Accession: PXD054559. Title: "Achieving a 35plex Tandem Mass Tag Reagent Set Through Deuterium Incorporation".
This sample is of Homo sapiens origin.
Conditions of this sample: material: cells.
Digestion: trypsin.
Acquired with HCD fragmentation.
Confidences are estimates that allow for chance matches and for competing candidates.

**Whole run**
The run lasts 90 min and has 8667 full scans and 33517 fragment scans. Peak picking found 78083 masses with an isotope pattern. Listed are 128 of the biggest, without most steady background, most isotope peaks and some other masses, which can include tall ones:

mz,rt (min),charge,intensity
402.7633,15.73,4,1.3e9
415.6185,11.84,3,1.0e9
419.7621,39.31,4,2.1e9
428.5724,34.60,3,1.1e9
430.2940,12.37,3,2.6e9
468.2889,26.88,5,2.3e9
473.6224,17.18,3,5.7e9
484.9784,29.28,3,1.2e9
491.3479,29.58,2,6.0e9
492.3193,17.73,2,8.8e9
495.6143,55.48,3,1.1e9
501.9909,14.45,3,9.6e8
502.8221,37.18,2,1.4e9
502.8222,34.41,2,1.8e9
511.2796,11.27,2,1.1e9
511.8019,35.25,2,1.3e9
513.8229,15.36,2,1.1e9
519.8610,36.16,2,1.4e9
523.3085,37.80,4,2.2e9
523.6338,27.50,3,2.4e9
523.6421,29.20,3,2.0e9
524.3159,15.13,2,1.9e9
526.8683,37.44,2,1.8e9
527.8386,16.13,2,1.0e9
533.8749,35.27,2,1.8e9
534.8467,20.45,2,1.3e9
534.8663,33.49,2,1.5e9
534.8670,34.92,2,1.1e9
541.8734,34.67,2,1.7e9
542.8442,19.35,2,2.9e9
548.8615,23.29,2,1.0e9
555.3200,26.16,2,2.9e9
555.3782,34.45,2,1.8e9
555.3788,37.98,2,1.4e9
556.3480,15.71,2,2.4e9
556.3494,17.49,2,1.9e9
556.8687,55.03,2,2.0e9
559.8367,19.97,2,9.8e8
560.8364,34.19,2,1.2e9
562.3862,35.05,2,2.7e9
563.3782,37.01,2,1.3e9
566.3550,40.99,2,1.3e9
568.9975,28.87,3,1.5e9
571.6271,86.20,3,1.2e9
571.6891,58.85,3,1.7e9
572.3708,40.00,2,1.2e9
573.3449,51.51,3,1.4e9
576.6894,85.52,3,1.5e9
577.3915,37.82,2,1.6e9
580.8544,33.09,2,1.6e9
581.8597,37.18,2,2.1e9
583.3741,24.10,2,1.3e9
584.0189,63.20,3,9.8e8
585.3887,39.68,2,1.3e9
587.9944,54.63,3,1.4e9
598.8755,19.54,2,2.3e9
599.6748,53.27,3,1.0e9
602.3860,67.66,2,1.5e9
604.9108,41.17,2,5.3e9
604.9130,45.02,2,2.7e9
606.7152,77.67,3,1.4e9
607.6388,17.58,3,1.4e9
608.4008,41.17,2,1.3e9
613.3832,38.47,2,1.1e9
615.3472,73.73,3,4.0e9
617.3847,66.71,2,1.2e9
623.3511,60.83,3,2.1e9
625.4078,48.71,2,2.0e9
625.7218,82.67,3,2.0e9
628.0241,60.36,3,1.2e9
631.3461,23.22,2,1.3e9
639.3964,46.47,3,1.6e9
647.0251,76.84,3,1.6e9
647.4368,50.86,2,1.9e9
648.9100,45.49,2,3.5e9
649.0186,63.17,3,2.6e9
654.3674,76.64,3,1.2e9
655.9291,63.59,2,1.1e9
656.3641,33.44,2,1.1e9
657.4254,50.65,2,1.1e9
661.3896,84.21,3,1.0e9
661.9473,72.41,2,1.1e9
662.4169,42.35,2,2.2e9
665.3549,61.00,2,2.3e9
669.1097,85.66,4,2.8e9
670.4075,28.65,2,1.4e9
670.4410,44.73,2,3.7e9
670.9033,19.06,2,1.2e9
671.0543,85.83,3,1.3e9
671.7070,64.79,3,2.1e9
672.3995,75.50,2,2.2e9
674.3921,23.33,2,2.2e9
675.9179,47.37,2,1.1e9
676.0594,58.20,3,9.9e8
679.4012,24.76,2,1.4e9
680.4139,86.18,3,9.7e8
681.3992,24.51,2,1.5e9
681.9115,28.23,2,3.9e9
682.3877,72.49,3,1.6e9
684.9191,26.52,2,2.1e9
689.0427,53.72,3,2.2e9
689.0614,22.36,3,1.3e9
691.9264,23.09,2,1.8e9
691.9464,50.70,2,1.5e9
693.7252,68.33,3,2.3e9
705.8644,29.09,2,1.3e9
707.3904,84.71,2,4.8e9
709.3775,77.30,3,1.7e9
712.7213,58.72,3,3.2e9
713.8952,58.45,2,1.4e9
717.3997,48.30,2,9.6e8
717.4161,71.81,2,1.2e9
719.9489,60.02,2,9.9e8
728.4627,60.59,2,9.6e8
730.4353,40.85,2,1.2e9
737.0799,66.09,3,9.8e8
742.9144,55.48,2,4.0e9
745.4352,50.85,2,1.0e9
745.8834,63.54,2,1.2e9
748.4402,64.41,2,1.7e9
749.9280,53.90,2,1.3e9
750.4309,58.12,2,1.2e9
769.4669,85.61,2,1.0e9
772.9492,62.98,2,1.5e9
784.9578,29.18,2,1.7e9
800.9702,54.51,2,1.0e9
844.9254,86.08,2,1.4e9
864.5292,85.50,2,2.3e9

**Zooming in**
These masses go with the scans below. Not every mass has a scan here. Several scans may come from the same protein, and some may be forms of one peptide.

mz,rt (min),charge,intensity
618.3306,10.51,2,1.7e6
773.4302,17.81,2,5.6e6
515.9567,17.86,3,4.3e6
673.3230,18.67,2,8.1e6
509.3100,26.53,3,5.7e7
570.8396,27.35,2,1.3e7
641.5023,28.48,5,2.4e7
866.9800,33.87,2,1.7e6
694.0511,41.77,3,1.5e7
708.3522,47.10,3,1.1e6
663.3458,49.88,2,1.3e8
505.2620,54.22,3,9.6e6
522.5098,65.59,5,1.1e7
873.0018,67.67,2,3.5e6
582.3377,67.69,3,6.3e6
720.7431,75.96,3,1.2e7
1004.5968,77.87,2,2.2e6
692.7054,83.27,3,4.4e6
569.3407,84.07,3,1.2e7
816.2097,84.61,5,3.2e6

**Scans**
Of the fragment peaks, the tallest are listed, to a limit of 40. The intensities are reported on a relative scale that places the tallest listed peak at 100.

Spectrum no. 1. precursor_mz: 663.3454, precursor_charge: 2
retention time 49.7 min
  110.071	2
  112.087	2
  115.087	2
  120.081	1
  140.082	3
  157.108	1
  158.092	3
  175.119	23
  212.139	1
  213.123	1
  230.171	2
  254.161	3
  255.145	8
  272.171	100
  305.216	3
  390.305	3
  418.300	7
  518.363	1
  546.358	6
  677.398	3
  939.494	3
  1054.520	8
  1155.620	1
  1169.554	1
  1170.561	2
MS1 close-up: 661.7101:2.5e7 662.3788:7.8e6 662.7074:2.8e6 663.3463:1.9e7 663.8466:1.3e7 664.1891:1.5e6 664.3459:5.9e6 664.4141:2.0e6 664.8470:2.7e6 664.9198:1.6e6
Interpretation: (+304.21)-LQMFDDPR
Reliability: 99%
Not ruled out: none
Source protein: Kinesin-like protein KIF11 (KIF11, P52732)
Interpreted peaks: 112.087 [imm R-NH3] | 120.081 [imm F] | 157.108 [y1-H2O] | 158.092 [y1-NH3] | 175.119 [y1] | 254.161 [y2-H2O] | 255.145 [y2-NH3] | 272.171 [y2] | 305.216 [intact tag] | 390.305 [a1] | 418.300 [b1] | 518.363 [a2] | 546.358 [b2] | 677.398 [b3] | 939.494 [b5] | 1054.520 [b6]

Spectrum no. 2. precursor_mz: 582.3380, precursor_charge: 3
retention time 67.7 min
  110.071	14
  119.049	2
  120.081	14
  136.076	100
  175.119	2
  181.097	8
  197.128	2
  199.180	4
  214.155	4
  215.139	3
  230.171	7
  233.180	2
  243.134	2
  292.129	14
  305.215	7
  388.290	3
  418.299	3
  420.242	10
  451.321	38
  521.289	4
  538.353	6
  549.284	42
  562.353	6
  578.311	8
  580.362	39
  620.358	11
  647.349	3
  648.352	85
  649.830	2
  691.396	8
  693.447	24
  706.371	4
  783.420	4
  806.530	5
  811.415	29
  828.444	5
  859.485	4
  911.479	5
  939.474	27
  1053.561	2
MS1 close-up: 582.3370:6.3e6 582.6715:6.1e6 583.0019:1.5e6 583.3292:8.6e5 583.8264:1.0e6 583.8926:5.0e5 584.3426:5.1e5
Interpretation: (+304.21)-DEVYQILEK(+304.21)
Reliability: 99%
Not ruled out: none
Source protein: Kinesin-like protein KIF11 (KIF11, P52732)
Interpreted peaks: 136.076 [imm Y] | 215.139 [LE-CO internal] | 243.134 [LE internal] | 292.129 [YQ internal] | 305.215 [intact tag] | 420.242 [b1] | 451.321 [y1] | 521.289 [a2] | 549.284 [b2] | 562.353 [y2-H2O] | 580.362 [y2] | 620.358 [a3] | 648.352 [b3] | 693.447 [y3] | 783.420 [a4] | 806.530 [y4] | 811.415 [b4] | 911.479 [a5] | 939.474 [b5]

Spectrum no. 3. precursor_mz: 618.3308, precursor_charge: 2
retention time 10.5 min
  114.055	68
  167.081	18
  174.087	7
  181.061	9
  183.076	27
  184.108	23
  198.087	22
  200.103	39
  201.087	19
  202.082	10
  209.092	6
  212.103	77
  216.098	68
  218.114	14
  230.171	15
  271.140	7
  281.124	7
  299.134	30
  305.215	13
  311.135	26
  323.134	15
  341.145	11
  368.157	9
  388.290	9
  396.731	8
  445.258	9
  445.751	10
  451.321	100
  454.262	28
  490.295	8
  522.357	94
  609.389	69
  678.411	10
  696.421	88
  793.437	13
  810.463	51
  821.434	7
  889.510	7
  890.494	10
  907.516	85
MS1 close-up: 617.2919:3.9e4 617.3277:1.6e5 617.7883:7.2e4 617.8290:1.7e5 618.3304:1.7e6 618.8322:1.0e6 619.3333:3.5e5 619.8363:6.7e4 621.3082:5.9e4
Interpretation: (+42.01)-ASQPNSSAK(+304.21)
Reliability: 99%
Not ruled out: none
Source protein: Kinesin-like protein KIF11 (KIF11, P52732)
Interpreted peaks: 114.055 [b1] | 174.087 [NS-CO internal] | 183.076 [b2-H2O] | 184.108 [PN-CO internal] | 198.087 [SQ-H2O internal] | 201.087 [b2] | 202.082 [NS internal] | 212.103 [PN internal] | 216.098 [SQ internal] | 281.124 [PNS-H2O internal] | 299.134 [PNS internal] | 305.215 [intact tag] | 311.135 [b3-H2O] | 396.731 [y5-H2O(2+)] | 445.258 [y6-H2O(2+)] | 445.751 [y6-NH3(2+)] | 451.321 [y1] | 454.262 [y6(2+)] | 522.357 [y2] | 609.389 [y3] | 678.411 [y4-H2O] | 696.421 [y4] | 793.437 [y5-NH3] | 810.463 [y5] | 889.510 [y6-H2O] | 890.494 [y6-NH3] | 907.516 [y6]

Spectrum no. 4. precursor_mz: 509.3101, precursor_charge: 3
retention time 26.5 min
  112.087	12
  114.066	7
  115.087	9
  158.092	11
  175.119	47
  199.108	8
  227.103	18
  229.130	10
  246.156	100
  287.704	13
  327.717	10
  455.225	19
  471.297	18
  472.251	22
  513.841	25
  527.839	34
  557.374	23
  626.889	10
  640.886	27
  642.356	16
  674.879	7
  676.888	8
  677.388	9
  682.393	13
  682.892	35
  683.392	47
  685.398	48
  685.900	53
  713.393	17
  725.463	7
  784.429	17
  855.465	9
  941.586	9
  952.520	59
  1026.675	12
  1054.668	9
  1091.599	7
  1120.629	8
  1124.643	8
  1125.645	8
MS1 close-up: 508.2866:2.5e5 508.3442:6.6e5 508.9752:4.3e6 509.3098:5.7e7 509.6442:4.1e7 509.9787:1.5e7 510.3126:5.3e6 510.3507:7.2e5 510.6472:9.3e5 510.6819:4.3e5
Interpretation: (+304.21)-LRPAAAGLPEAR
Reliability: 99%
Not ruled out: none
Source protein: ATP-binding cassette sub-family B member 10, mitochondrial (ABCB10, Q9NRK6)
Interpreted peaks: 112.087 [imm R-NH3] | 158.092 [y1-NH3] | 175.119 [y1] | 199.108 [PE-CO internal] | 227.103 [PE internal] | 229.130 [y2-NH3] | 246.156 [y2] | 287.704 [b2(2+)] | 327.717 [b3-NH3(2+)] | 455.225 [y4-NH3] | 471.297 [b7(2+)] | 472.251 [y4] | 527.839 [b8(2+)] | 557.374 [b2-NH3] | 640.886 [b10(2+)] | 642.356 [y6] | 713.393 [y7] | 725.463 [b4-NH3] | 784.429 [y8] | 855.465 [y9] | 941.586 [b7] | 952.520 [y10] | 1026.675 [a8] | 1054.668 [b8] | 1091.599 [y11-NH3]

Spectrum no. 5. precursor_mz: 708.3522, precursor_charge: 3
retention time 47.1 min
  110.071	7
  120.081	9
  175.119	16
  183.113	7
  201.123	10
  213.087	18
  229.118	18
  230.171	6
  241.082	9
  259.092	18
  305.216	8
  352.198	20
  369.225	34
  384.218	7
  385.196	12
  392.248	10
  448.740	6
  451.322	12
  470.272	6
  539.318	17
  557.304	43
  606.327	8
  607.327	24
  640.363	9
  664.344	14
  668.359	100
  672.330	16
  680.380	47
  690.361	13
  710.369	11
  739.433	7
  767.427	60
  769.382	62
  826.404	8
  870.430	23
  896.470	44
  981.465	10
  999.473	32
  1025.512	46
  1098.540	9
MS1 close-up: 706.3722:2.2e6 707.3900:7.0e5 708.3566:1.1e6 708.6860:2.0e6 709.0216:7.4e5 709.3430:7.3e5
Interpretation: (+304.21)-SFEVEEVETPN(+0.98)STPPR
Reliability: 99%
Not ruled out: none
Source protein: Septin-9 (SEPTIN9, Q9UHD8)
Interpreted peaks: 120.081 [imm F] | 175.119 [y1] | 201.123 [EV-CO internal] | 213.087 [PN(+0.98) internal] | 229.118 [EV internal] | 241.082 [EE-H2O internal] | 259.092 [EE internal] | 305.216 [intact tag] | 352.198 [y3-NH3] | 369.225 [y3] | 385.196 [y7(2+)] | 392.248 [b1] | 470.272 [y4] | 539.318 [b2] | 557.304 [y5] | 640.363 [a3] | 668.359 [b3] | 672.330 [y6] | 739.433 [a4] | 767.427 [b4] | 769.382 [y7] | 870.430 [y8] | 896.470 [b5] | 981.465 [y9-H2O] | 999.473 [y9] | 1025.512 [b6] | 1098.540 [y10]

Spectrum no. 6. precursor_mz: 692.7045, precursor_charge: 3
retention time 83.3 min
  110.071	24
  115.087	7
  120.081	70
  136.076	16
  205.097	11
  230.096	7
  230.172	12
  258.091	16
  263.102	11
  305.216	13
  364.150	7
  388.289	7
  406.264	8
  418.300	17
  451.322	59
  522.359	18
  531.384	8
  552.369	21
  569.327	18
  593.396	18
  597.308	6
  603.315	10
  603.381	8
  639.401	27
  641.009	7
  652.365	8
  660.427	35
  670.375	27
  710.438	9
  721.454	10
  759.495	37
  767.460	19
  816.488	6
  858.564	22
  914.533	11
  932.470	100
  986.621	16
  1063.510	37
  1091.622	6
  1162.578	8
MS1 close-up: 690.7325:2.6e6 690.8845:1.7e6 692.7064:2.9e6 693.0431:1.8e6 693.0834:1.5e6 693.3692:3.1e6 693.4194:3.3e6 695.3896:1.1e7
Interpretation: (+304.21)-TYTFDMVFGASTK(+304.21)
Reliability: 99%
Not ruled out: none
Source protein: Kinesin-like protein KIF11 (KIF11, P52732)
Interpreted peaks: 120.081 [imm F] | 136.076 [imm Y] | 205.097 [FG internal] | 263.102 [FD internal] | 305.216 [intact tag] | 364.150 [TFD internal] | 406.264 [b1] | 451.322 [y1] | 552.369 [y2] | 569.327 [b2] | 639.401 [y3] | 652.365 [b3-H2O] | 670.375 [b3] | 710.438 [y4] | 767.460 [y5] | 914.533 [y6] | 932.470 [b5] | 1063.510 [b6] | 1162.578 [b7]

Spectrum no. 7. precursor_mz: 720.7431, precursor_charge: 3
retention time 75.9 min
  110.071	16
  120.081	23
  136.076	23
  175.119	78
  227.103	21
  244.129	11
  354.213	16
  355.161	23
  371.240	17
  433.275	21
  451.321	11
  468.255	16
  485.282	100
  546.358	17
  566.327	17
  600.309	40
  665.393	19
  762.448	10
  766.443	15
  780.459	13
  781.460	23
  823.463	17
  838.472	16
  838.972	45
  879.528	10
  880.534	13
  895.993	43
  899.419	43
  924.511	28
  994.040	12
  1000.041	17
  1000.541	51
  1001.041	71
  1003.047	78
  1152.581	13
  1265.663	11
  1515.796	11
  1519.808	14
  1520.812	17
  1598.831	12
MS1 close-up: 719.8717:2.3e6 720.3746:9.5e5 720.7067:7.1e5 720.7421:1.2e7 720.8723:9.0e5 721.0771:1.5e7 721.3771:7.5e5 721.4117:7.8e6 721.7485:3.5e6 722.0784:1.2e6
Interpretation: (+304.21)-QIFSVILRPSDDNPVR
Reliability: 99%
Not ruled out: none
Source protein: DNA-directed RNA polymerase III subunit RPC1 (POLR3A, O14802)
Interpreted peaks: 120.081 [imm F] | 175.119 [y1] | 354.213 [y3-NH3] | 371.240 [y3] | 433.275 [b1] | 468.255 [y4-NH3] | 485.282 [y4] | 546.358 [b2] | 600.309 [y5] | 762.448 [b4-H2O] | 780.459 [b4] | 838.472 [b12(2+)] | 879.528 [b5] | 899.419 [y8]

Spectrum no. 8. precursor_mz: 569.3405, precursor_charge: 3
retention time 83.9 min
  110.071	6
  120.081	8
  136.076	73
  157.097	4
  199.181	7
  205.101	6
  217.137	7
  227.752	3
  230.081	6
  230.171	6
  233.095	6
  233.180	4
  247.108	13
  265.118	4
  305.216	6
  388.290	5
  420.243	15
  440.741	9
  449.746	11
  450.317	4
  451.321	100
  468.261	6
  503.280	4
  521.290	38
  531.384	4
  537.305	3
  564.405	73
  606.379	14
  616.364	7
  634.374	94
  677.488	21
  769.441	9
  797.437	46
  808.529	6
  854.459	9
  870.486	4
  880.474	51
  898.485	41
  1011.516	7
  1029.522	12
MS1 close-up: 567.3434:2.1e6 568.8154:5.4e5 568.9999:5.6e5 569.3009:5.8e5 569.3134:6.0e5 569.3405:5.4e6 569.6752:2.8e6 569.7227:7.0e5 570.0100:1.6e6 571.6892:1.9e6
Interpretation: (+304.21)-DTLYTMLIK(+304.21)
Reliability: 99%
Not ruled out: none
Source protein: Tumor necrosis factor receptor superfamily member 10B (TNFRSF10B, O14763)
Interpreted peaks: 136.076 [imm Y] | 205.101 [TM-CO internal] | 233.095 [TM internal] | 247.108 [YT-H2O internal] | 265.118 [YT internal] | 305.216 [intact tag] | 420.243 [b1] | 451.321 [y1] | 503.280 [b2-H2O] | 521.290 [b2] | 564.405 [y2] | 606.379 [a3] | 616.364 [b3-H2O] | 634.374 [b3] | 677.488 [y3] | 769.441 [a4] | 797.437 [b4] | 808.529 [y4] | 870.486 [a5] | 880.474 [b5-H2O] | 898.485 [b5] | 1011.516 [b6-H2O] | 1029.522 [b6]

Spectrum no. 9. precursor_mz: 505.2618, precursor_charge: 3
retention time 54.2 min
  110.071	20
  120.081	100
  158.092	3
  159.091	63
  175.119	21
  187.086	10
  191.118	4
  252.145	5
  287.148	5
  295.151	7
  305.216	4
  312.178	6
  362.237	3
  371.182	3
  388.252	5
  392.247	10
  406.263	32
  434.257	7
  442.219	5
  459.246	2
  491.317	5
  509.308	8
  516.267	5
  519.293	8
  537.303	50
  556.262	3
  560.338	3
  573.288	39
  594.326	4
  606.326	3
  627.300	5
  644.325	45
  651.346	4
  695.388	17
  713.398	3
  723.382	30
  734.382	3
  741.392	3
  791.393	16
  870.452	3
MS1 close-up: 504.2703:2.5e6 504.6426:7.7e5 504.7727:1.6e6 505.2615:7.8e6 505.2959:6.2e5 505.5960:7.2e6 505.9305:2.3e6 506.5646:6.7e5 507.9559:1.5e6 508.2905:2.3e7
Interpretation: (+304.21)-TMWFAGGFHR
Reliability: 99%
Not ruled out: none
Source protein: Lysophosphatidylcholine acyltransferase 1 (LPCAT1, Q8NF37)
Interpreted peaks: 110.071 [imm H] | 120.081 [imm F] | 158.092 [y1-NH3] | 159.091 [imm W] | 175.119 [y1] | 287.148 [y5(2+)] | 295.151 [y2-NH3] | 305.216 [intact tag] | 312.178 [y2] | 406.263 [b1] | 442.219 [y3-NH3] | 459.246 [y3] | 509.308 [a2] | 516.267 [y4] | 519.293 [b2-H2O] | 537.303 [b2] | 556.262 [y5-NH3] | 573.288 [y5] | 627.300 [y6-NH3] | 644.325 [y6] | 695.388 [a3] | 723.382 [b3] | 791.393 [y7] | 870.452 [b4]

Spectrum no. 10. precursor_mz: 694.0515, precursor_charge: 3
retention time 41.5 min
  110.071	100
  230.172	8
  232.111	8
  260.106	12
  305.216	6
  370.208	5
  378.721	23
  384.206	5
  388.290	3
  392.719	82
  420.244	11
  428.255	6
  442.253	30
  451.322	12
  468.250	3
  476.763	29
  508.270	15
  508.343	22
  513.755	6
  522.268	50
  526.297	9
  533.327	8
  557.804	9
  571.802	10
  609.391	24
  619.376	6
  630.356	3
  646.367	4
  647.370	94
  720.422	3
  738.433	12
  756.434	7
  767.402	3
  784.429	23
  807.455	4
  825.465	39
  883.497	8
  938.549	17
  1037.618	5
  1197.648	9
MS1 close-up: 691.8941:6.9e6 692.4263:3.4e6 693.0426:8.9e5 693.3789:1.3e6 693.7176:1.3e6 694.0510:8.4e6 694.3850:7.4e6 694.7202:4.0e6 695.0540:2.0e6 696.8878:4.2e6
Interpretation: (+304.21)-DLNHVC(+57.02)VISETGK(+304.21)
Reliability: 99%
Not ruled out: none
Source protein: Hypoxanthine-guanine phosphoribosyltransferase (HPRT1, P00492)
Interpreted peaks: 110.071 [imm H] | 232.111 [VC(+57.02)-CO internal] | 260.106 [VC(+57.02) internal] | 305.216 [intact tag] | 384.206 [b4-NH3(2+)] | 392.719 [b4(2+)] | 420.244 [b1] | 442.253 [b5(2+)] | 451.322 [y1] | 508.343 [y2] | 513.755 [b6-NH3(2+)] | 522.268 [b6(2+)] | 533.327 [b2] | 571.802 [b7(2+)] | 609.391 [y3] | 619.376 [a3] | 647.370 [b3] | 720.422 [y4-H2O] | 738.433 [y4] | 756.434 [a4] | 767.402 [b4-NH3] | 784.429 [b4] | 807.455 [y5-H2O] | 825.465 [y5] | 883.497 [b5] | 938.549 [y6] | 1037.618 [y7] | 1197.648 [y8]

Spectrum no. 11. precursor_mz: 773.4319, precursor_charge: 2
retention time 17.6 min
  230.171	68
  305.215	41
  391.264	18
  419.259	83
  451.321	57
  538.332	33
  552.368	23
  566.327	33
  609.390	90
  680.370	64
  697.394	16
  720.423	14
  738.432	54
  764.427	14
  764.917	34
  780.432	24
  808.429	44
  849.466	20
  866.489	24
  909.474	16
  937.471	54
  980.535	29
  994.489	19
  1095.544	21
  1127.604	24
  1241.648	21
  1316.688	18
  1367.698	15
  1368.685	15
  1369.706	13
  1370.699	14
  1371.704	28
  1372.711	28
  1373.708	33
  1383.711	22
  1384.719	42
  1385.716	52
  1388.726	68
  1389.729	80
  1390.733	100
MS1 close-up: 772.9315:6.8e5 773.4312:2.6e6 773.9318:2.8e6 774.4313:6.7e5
Interpretation: (+304.21)-NFNQEGTK(+304.21)
Reliability: 99%
Not ruled out: none
Source protein: Kinesin-like protein KIF11 (KIF11, P52732)
Interpreted peaks: 305.215 [intact tag] | 391.264 [a1] | 419.259 [b1] | 451.321 [y1] | 538.332 [a2] | 552.368 [y2] | 566.327 [b2] | 609.390 [y3] | 680.370 [b3] | 720.423 [y4-H2O] | 738.432 [y4] | 764.427 [precursor-H2O(2+)] | 764.917 [precursor-NH3(2+)] | 780.432 [a4] | 808.429 [b4] | 849.466 [y5-NH3] | 866.489 [y5] | 909.474 [a5] | 937.471 [b5] | 980.535 [y6] | 994.489 [b6] | 1095.544 [b7] | 1127.604 [y7]

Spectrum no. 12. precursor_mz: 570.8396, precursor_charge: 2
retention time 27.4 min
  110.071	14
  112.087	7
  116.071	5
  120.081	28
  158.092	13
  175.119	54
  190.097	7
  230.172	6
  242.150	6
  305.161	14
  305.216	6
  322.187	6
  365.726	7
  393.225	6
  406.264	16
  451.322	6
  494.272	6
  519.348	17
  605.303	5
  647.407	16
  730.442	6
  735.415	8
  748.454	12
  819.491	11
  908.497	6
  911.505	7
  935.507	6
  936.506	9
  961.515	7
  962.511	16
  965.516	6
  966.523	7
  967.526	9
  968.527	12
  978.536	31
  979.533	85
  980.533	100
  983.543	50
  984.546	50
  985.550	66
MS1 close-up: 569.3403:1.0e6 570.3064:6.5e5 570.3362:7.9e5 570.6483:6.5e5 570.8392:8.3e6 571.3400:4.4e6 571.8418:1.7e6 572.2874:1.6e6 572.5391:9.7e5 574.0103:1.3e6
Interpretation: (+304.21)-TIQTAFR
Reliability: 99%
Not ruled out: none
Source protein: IQ motif and SEC7 domain-containing protein 2 (IQSEC2, Q5JU85) (or a close relative)
Interpreted peaks: 112.087 [imm R-NH3] | 120.081 [imm F] | 158.092 [y1-NH3] | 175.119 [y1] | 305.161 [y2-NH3] | 305.216 [intact tag] | 322.187 [y2] | 393.225 [y3] | 406.264 [b1] | 494.272 [y4] | 519.348 [b2] | 605.303 [y5-NH3] | 647.407 [b3] | 730.442 [b4-H2O] | 735.415 [y6] | 748.454 [b4] | 819.491 [b5]

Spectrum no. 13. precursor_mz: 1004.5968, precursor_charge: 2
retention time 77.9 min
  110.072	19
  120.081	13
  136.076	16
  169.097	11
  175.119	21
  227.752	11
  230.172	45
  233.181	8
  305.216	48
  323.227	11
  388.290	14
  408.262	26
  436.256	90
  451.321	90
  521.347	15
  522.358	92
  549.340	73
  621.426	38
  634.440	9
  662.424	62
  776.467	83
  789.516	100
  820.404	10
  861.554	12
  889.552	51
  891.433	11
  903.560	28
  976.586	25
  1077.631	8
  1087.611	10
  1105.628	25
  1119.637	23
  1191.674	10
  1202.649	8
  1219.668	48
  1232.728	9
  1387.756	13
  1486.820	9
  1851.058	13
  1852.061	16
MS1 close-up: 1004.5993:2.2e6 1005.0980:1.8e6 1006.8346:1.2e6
Interpretation: (+304.21)-MLLNLSENPAVAK(+304.21)
Reliability: 99%
Not ruled out: none
Source protein: G-protein coupled receptor-associated sorting protein 2 (GPRASP2, Q96D09)
Interpreted peaks: 169.097 [PA internal] | 305.216 [intact tag] | 408.262 [a1] | 436.256 [b1] | 451.321 [y1] | 521.347 [a2] | 522.358 [y2] | 549.340 [b2] | 621.426 [y3] | 662.424 [b3] | 776.467 [b4] | 789.516 [y5] | 861.554 [a5] | 889.552 [b5] | 903.560 [y6] | 976.586 [b6] | 1077.631 [a7] | 1087.611 [b7-H2O] | 1105.628 [b7] | 1119.637 [y8] | 1191.674 [a8] | 1202.649 [b8-NH3] | 1219.668 [b8] | 1232.728 [y9] | 1387.756 [b10] | 1486.820 [b11]

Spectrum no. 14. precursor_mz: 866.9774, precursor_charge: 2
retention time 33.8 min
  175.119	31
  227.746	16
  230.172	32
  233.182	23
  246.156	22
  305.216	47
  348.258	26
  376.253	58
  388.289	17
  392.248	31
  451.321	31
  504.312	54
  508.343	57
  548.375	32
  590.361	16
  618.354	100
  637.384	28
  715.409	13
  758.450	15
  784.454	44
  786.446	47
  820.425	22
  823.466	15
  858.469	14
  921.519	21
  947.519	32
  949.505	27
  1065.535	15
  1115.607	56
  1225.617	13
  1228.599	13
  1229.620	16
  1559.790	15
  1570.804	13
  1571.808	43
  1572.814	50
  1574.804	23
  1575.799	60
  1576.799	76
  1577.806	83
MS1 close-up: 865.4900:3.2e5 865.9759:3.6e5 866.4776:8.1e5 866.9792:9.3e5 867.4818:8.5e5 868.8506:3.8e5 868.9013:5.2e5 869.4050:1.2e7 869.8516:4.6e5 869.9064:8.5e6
Interpretation: (+304.21)-AQNPAYFEGK(+304.21)
Reliability: 99%
Not ruled out: none
Source protein: IQ motif and SEC7 domain-containing protein 2 (IQSEC2, Q5JU85)
Interpreted peaks: 305.216 [intact tag] | 348.258 [a1] | 376.253 [b1] | 451.321 [y1] | 504.312 [b2] | 508.343 [y2] | 590.361 [a3] | 618.354 [b3] | 637.384 [y3] | 715.409 [b4] | 758.450 [a5] | 784.454 [y4] | 786.446 [b5] | 858.469 [precursor-NH3(2+)] | 921.519 [a6] | 947.519 [y5] | 949.505 [b6] | 1115.607 [y7] | 1225.617 [b8]

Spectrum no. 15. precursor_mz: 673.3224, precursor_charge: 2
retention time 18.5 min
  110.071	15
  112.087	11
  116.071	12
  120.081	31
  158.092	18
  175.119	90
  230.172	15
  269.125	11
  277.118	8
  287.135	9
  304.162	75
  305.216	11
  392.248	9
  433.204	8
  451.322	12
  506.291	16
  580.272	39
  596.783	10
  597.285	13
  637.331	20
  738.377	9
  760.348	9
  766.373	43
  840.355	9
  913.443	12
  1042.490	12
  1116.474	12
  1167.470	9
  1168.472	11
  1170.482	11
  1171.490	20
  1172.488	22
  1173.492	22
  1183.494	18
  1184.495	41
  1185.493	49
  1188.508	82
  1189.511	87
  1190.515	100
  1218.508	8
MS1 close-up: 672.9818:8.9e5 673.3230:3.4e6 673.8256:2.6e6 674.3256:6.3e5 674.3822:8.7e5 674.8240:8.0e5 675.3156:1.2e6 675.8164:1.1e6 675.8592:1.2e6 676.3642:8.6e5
Interpretation: (+304.21)-SNMEFEER
Reliability: 99%
Not ruled out: none
Source protein: High mobility group protein 20A (HMG20A, Q9NP66)
Interpreted peaks: 112.087 [imm R-NH3] | 120.081 [imm F] | 158.092 [y1-NH3] | 175.119 [y1] | 287.135 [y2-NH3] | 304.162 [y2] | 305.216 [intact tag] | 392.248 [b1] | 433.204 [y3] | 506.291 [b2] | 580.272 [y4] | 637.331 [b3] | 738.377 [a4] | 766.373 [b4] | 840.355 [y6] | 913.443 [b5] | 1042.490 [b6]

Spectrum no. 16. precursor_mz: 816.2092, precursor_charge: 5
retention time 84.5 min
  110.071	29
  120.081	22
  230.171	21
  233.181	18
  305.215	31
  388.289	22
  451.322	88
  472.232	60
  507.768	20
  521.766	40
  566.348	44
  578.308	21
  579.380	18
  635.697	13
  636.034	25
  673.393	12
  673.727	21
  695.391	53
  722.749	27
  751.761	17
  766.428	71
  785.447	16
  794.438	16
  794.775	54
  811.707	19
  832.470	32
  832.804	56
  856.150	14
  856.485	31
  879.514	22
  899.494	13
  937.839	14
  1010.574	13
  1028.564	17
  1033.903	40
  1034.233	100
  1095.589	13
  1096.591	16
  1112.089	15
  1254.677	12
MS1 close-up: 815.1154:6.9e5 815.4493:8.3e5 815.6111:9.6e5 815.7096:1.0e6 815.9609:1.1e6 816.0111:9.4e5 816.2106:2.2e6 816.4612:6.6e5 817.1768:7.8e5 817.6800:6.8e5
Interpretation: (+304.21)-NHSEGGGVIVNNTESILMSYDHVELTFNDM(+15.99)K(+304.21) picked at isotope +2
Reliability: 35%
Not ruled out: (+304.21)-NHSEGGGVIVNNTESILM(+15.99)SYDHVELTFNDMK(+304.21) picked at isotope +2 - 25%; other - 40%
The doubt is over which residue is modified.
Source protein: WW domain-binding protein 2 (WBP2, Q969T9), if the peptide is right
Interpreted peaks (first sequence): 110.071 [imm H] | 120.081 [imm F] | 305.215 [intact tag] | 451.322 [y1] | 472.232 [b7(2+)] | 521.766 [b8(2+)] | 578.308 [b9(2+)] | 1254.677 [b10]

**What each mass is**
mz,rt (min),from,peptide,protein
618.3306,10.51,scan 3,(+42.01)-ASQPNSSAK(+304.21),KIF11
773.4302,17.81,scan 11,(+304.21)-NFNQEGTK(+304.21),KIF11
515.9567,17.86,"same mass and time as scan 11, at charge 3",(+304.21)-NFNQEGTK(+304.21),KIF11
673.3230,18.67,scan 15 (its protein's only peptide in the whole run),(+304.21)-SNMEFEER,HMG20A (rests on one peptide)
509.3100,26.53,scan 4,(+304.21)-LRPAAAGLPEAR,ABCB10
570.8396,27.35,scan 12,(+304.21)-TIQTAFR,IQSEC2 (or a close relative)
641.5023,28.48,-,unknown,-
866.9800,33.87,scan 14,(+304.21)-AQNPAYFEGK(+304.21),IQSEC2
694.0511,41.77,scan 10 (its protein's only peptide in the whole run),(+304.21)-DLNHVC(+57.02)VISETGK(+304.21),HPRT1 (rests on one peptide)
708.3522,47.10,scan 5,(+304.21)-SFEVEEVETPN(+0.98)STPPR,SEPTIN9
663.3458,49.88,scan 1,(+304.21)-LQMFDDPR,KIF11
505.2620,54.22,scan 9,(+304.21)-TMWFAGGFHR,LPCAT1
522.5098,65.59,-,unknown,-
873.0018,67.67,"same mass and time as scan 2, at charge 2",(+304.21)-DEVYQILEK(+304.21),KIF11
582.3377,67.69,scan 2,(+304.21)-DEVYQILEK(+304.21),KIF11
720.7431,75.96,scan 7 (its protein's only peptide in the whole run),(+304.21)-QIFSVILRPSDDNPVR,POLR3A (rests on one peptide)
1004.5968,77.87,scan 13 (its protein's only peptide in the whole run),(+304.21)-MLLNLSENPAVAK(+304.21),GPRASP2 (rests on one peptide)
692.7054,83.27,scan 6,(+304.21)-TYTFDMVFGASTK(+304.21),KIF11
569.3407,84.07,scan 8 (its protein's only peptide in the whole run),(+304.21)-DTLYTMLIK(+304.21),TNFRSF10B (rests on one peptide)
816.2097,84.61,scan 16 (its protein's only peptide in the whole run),(+304.21)-NHSEGGGVIVNNTESILMSYDHVELTFNDM(+15.99)K(+304.21) picked at isotope +2 (only a guess),"WBP2, if the peptide is right (rests on one peptide)"

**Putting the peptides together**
- Scans 1, 2, 3, 6 and 11: 5 peptides of Kinesin-like protein KIF11 (KIF11, P52732). These scans cover residues 2-10, 65-77, 182-189, 208-216 and 785-792 of its 1056 residues.
- Scans 12 and 14: 2 peptides of IQ motif and SEC7 domain-containing protein 2 (IQSEC2, Q5JU85). These scans cover residues 353-359 and 400-409 of its 1488 residues. 1 of the peptides could also come from a close relative.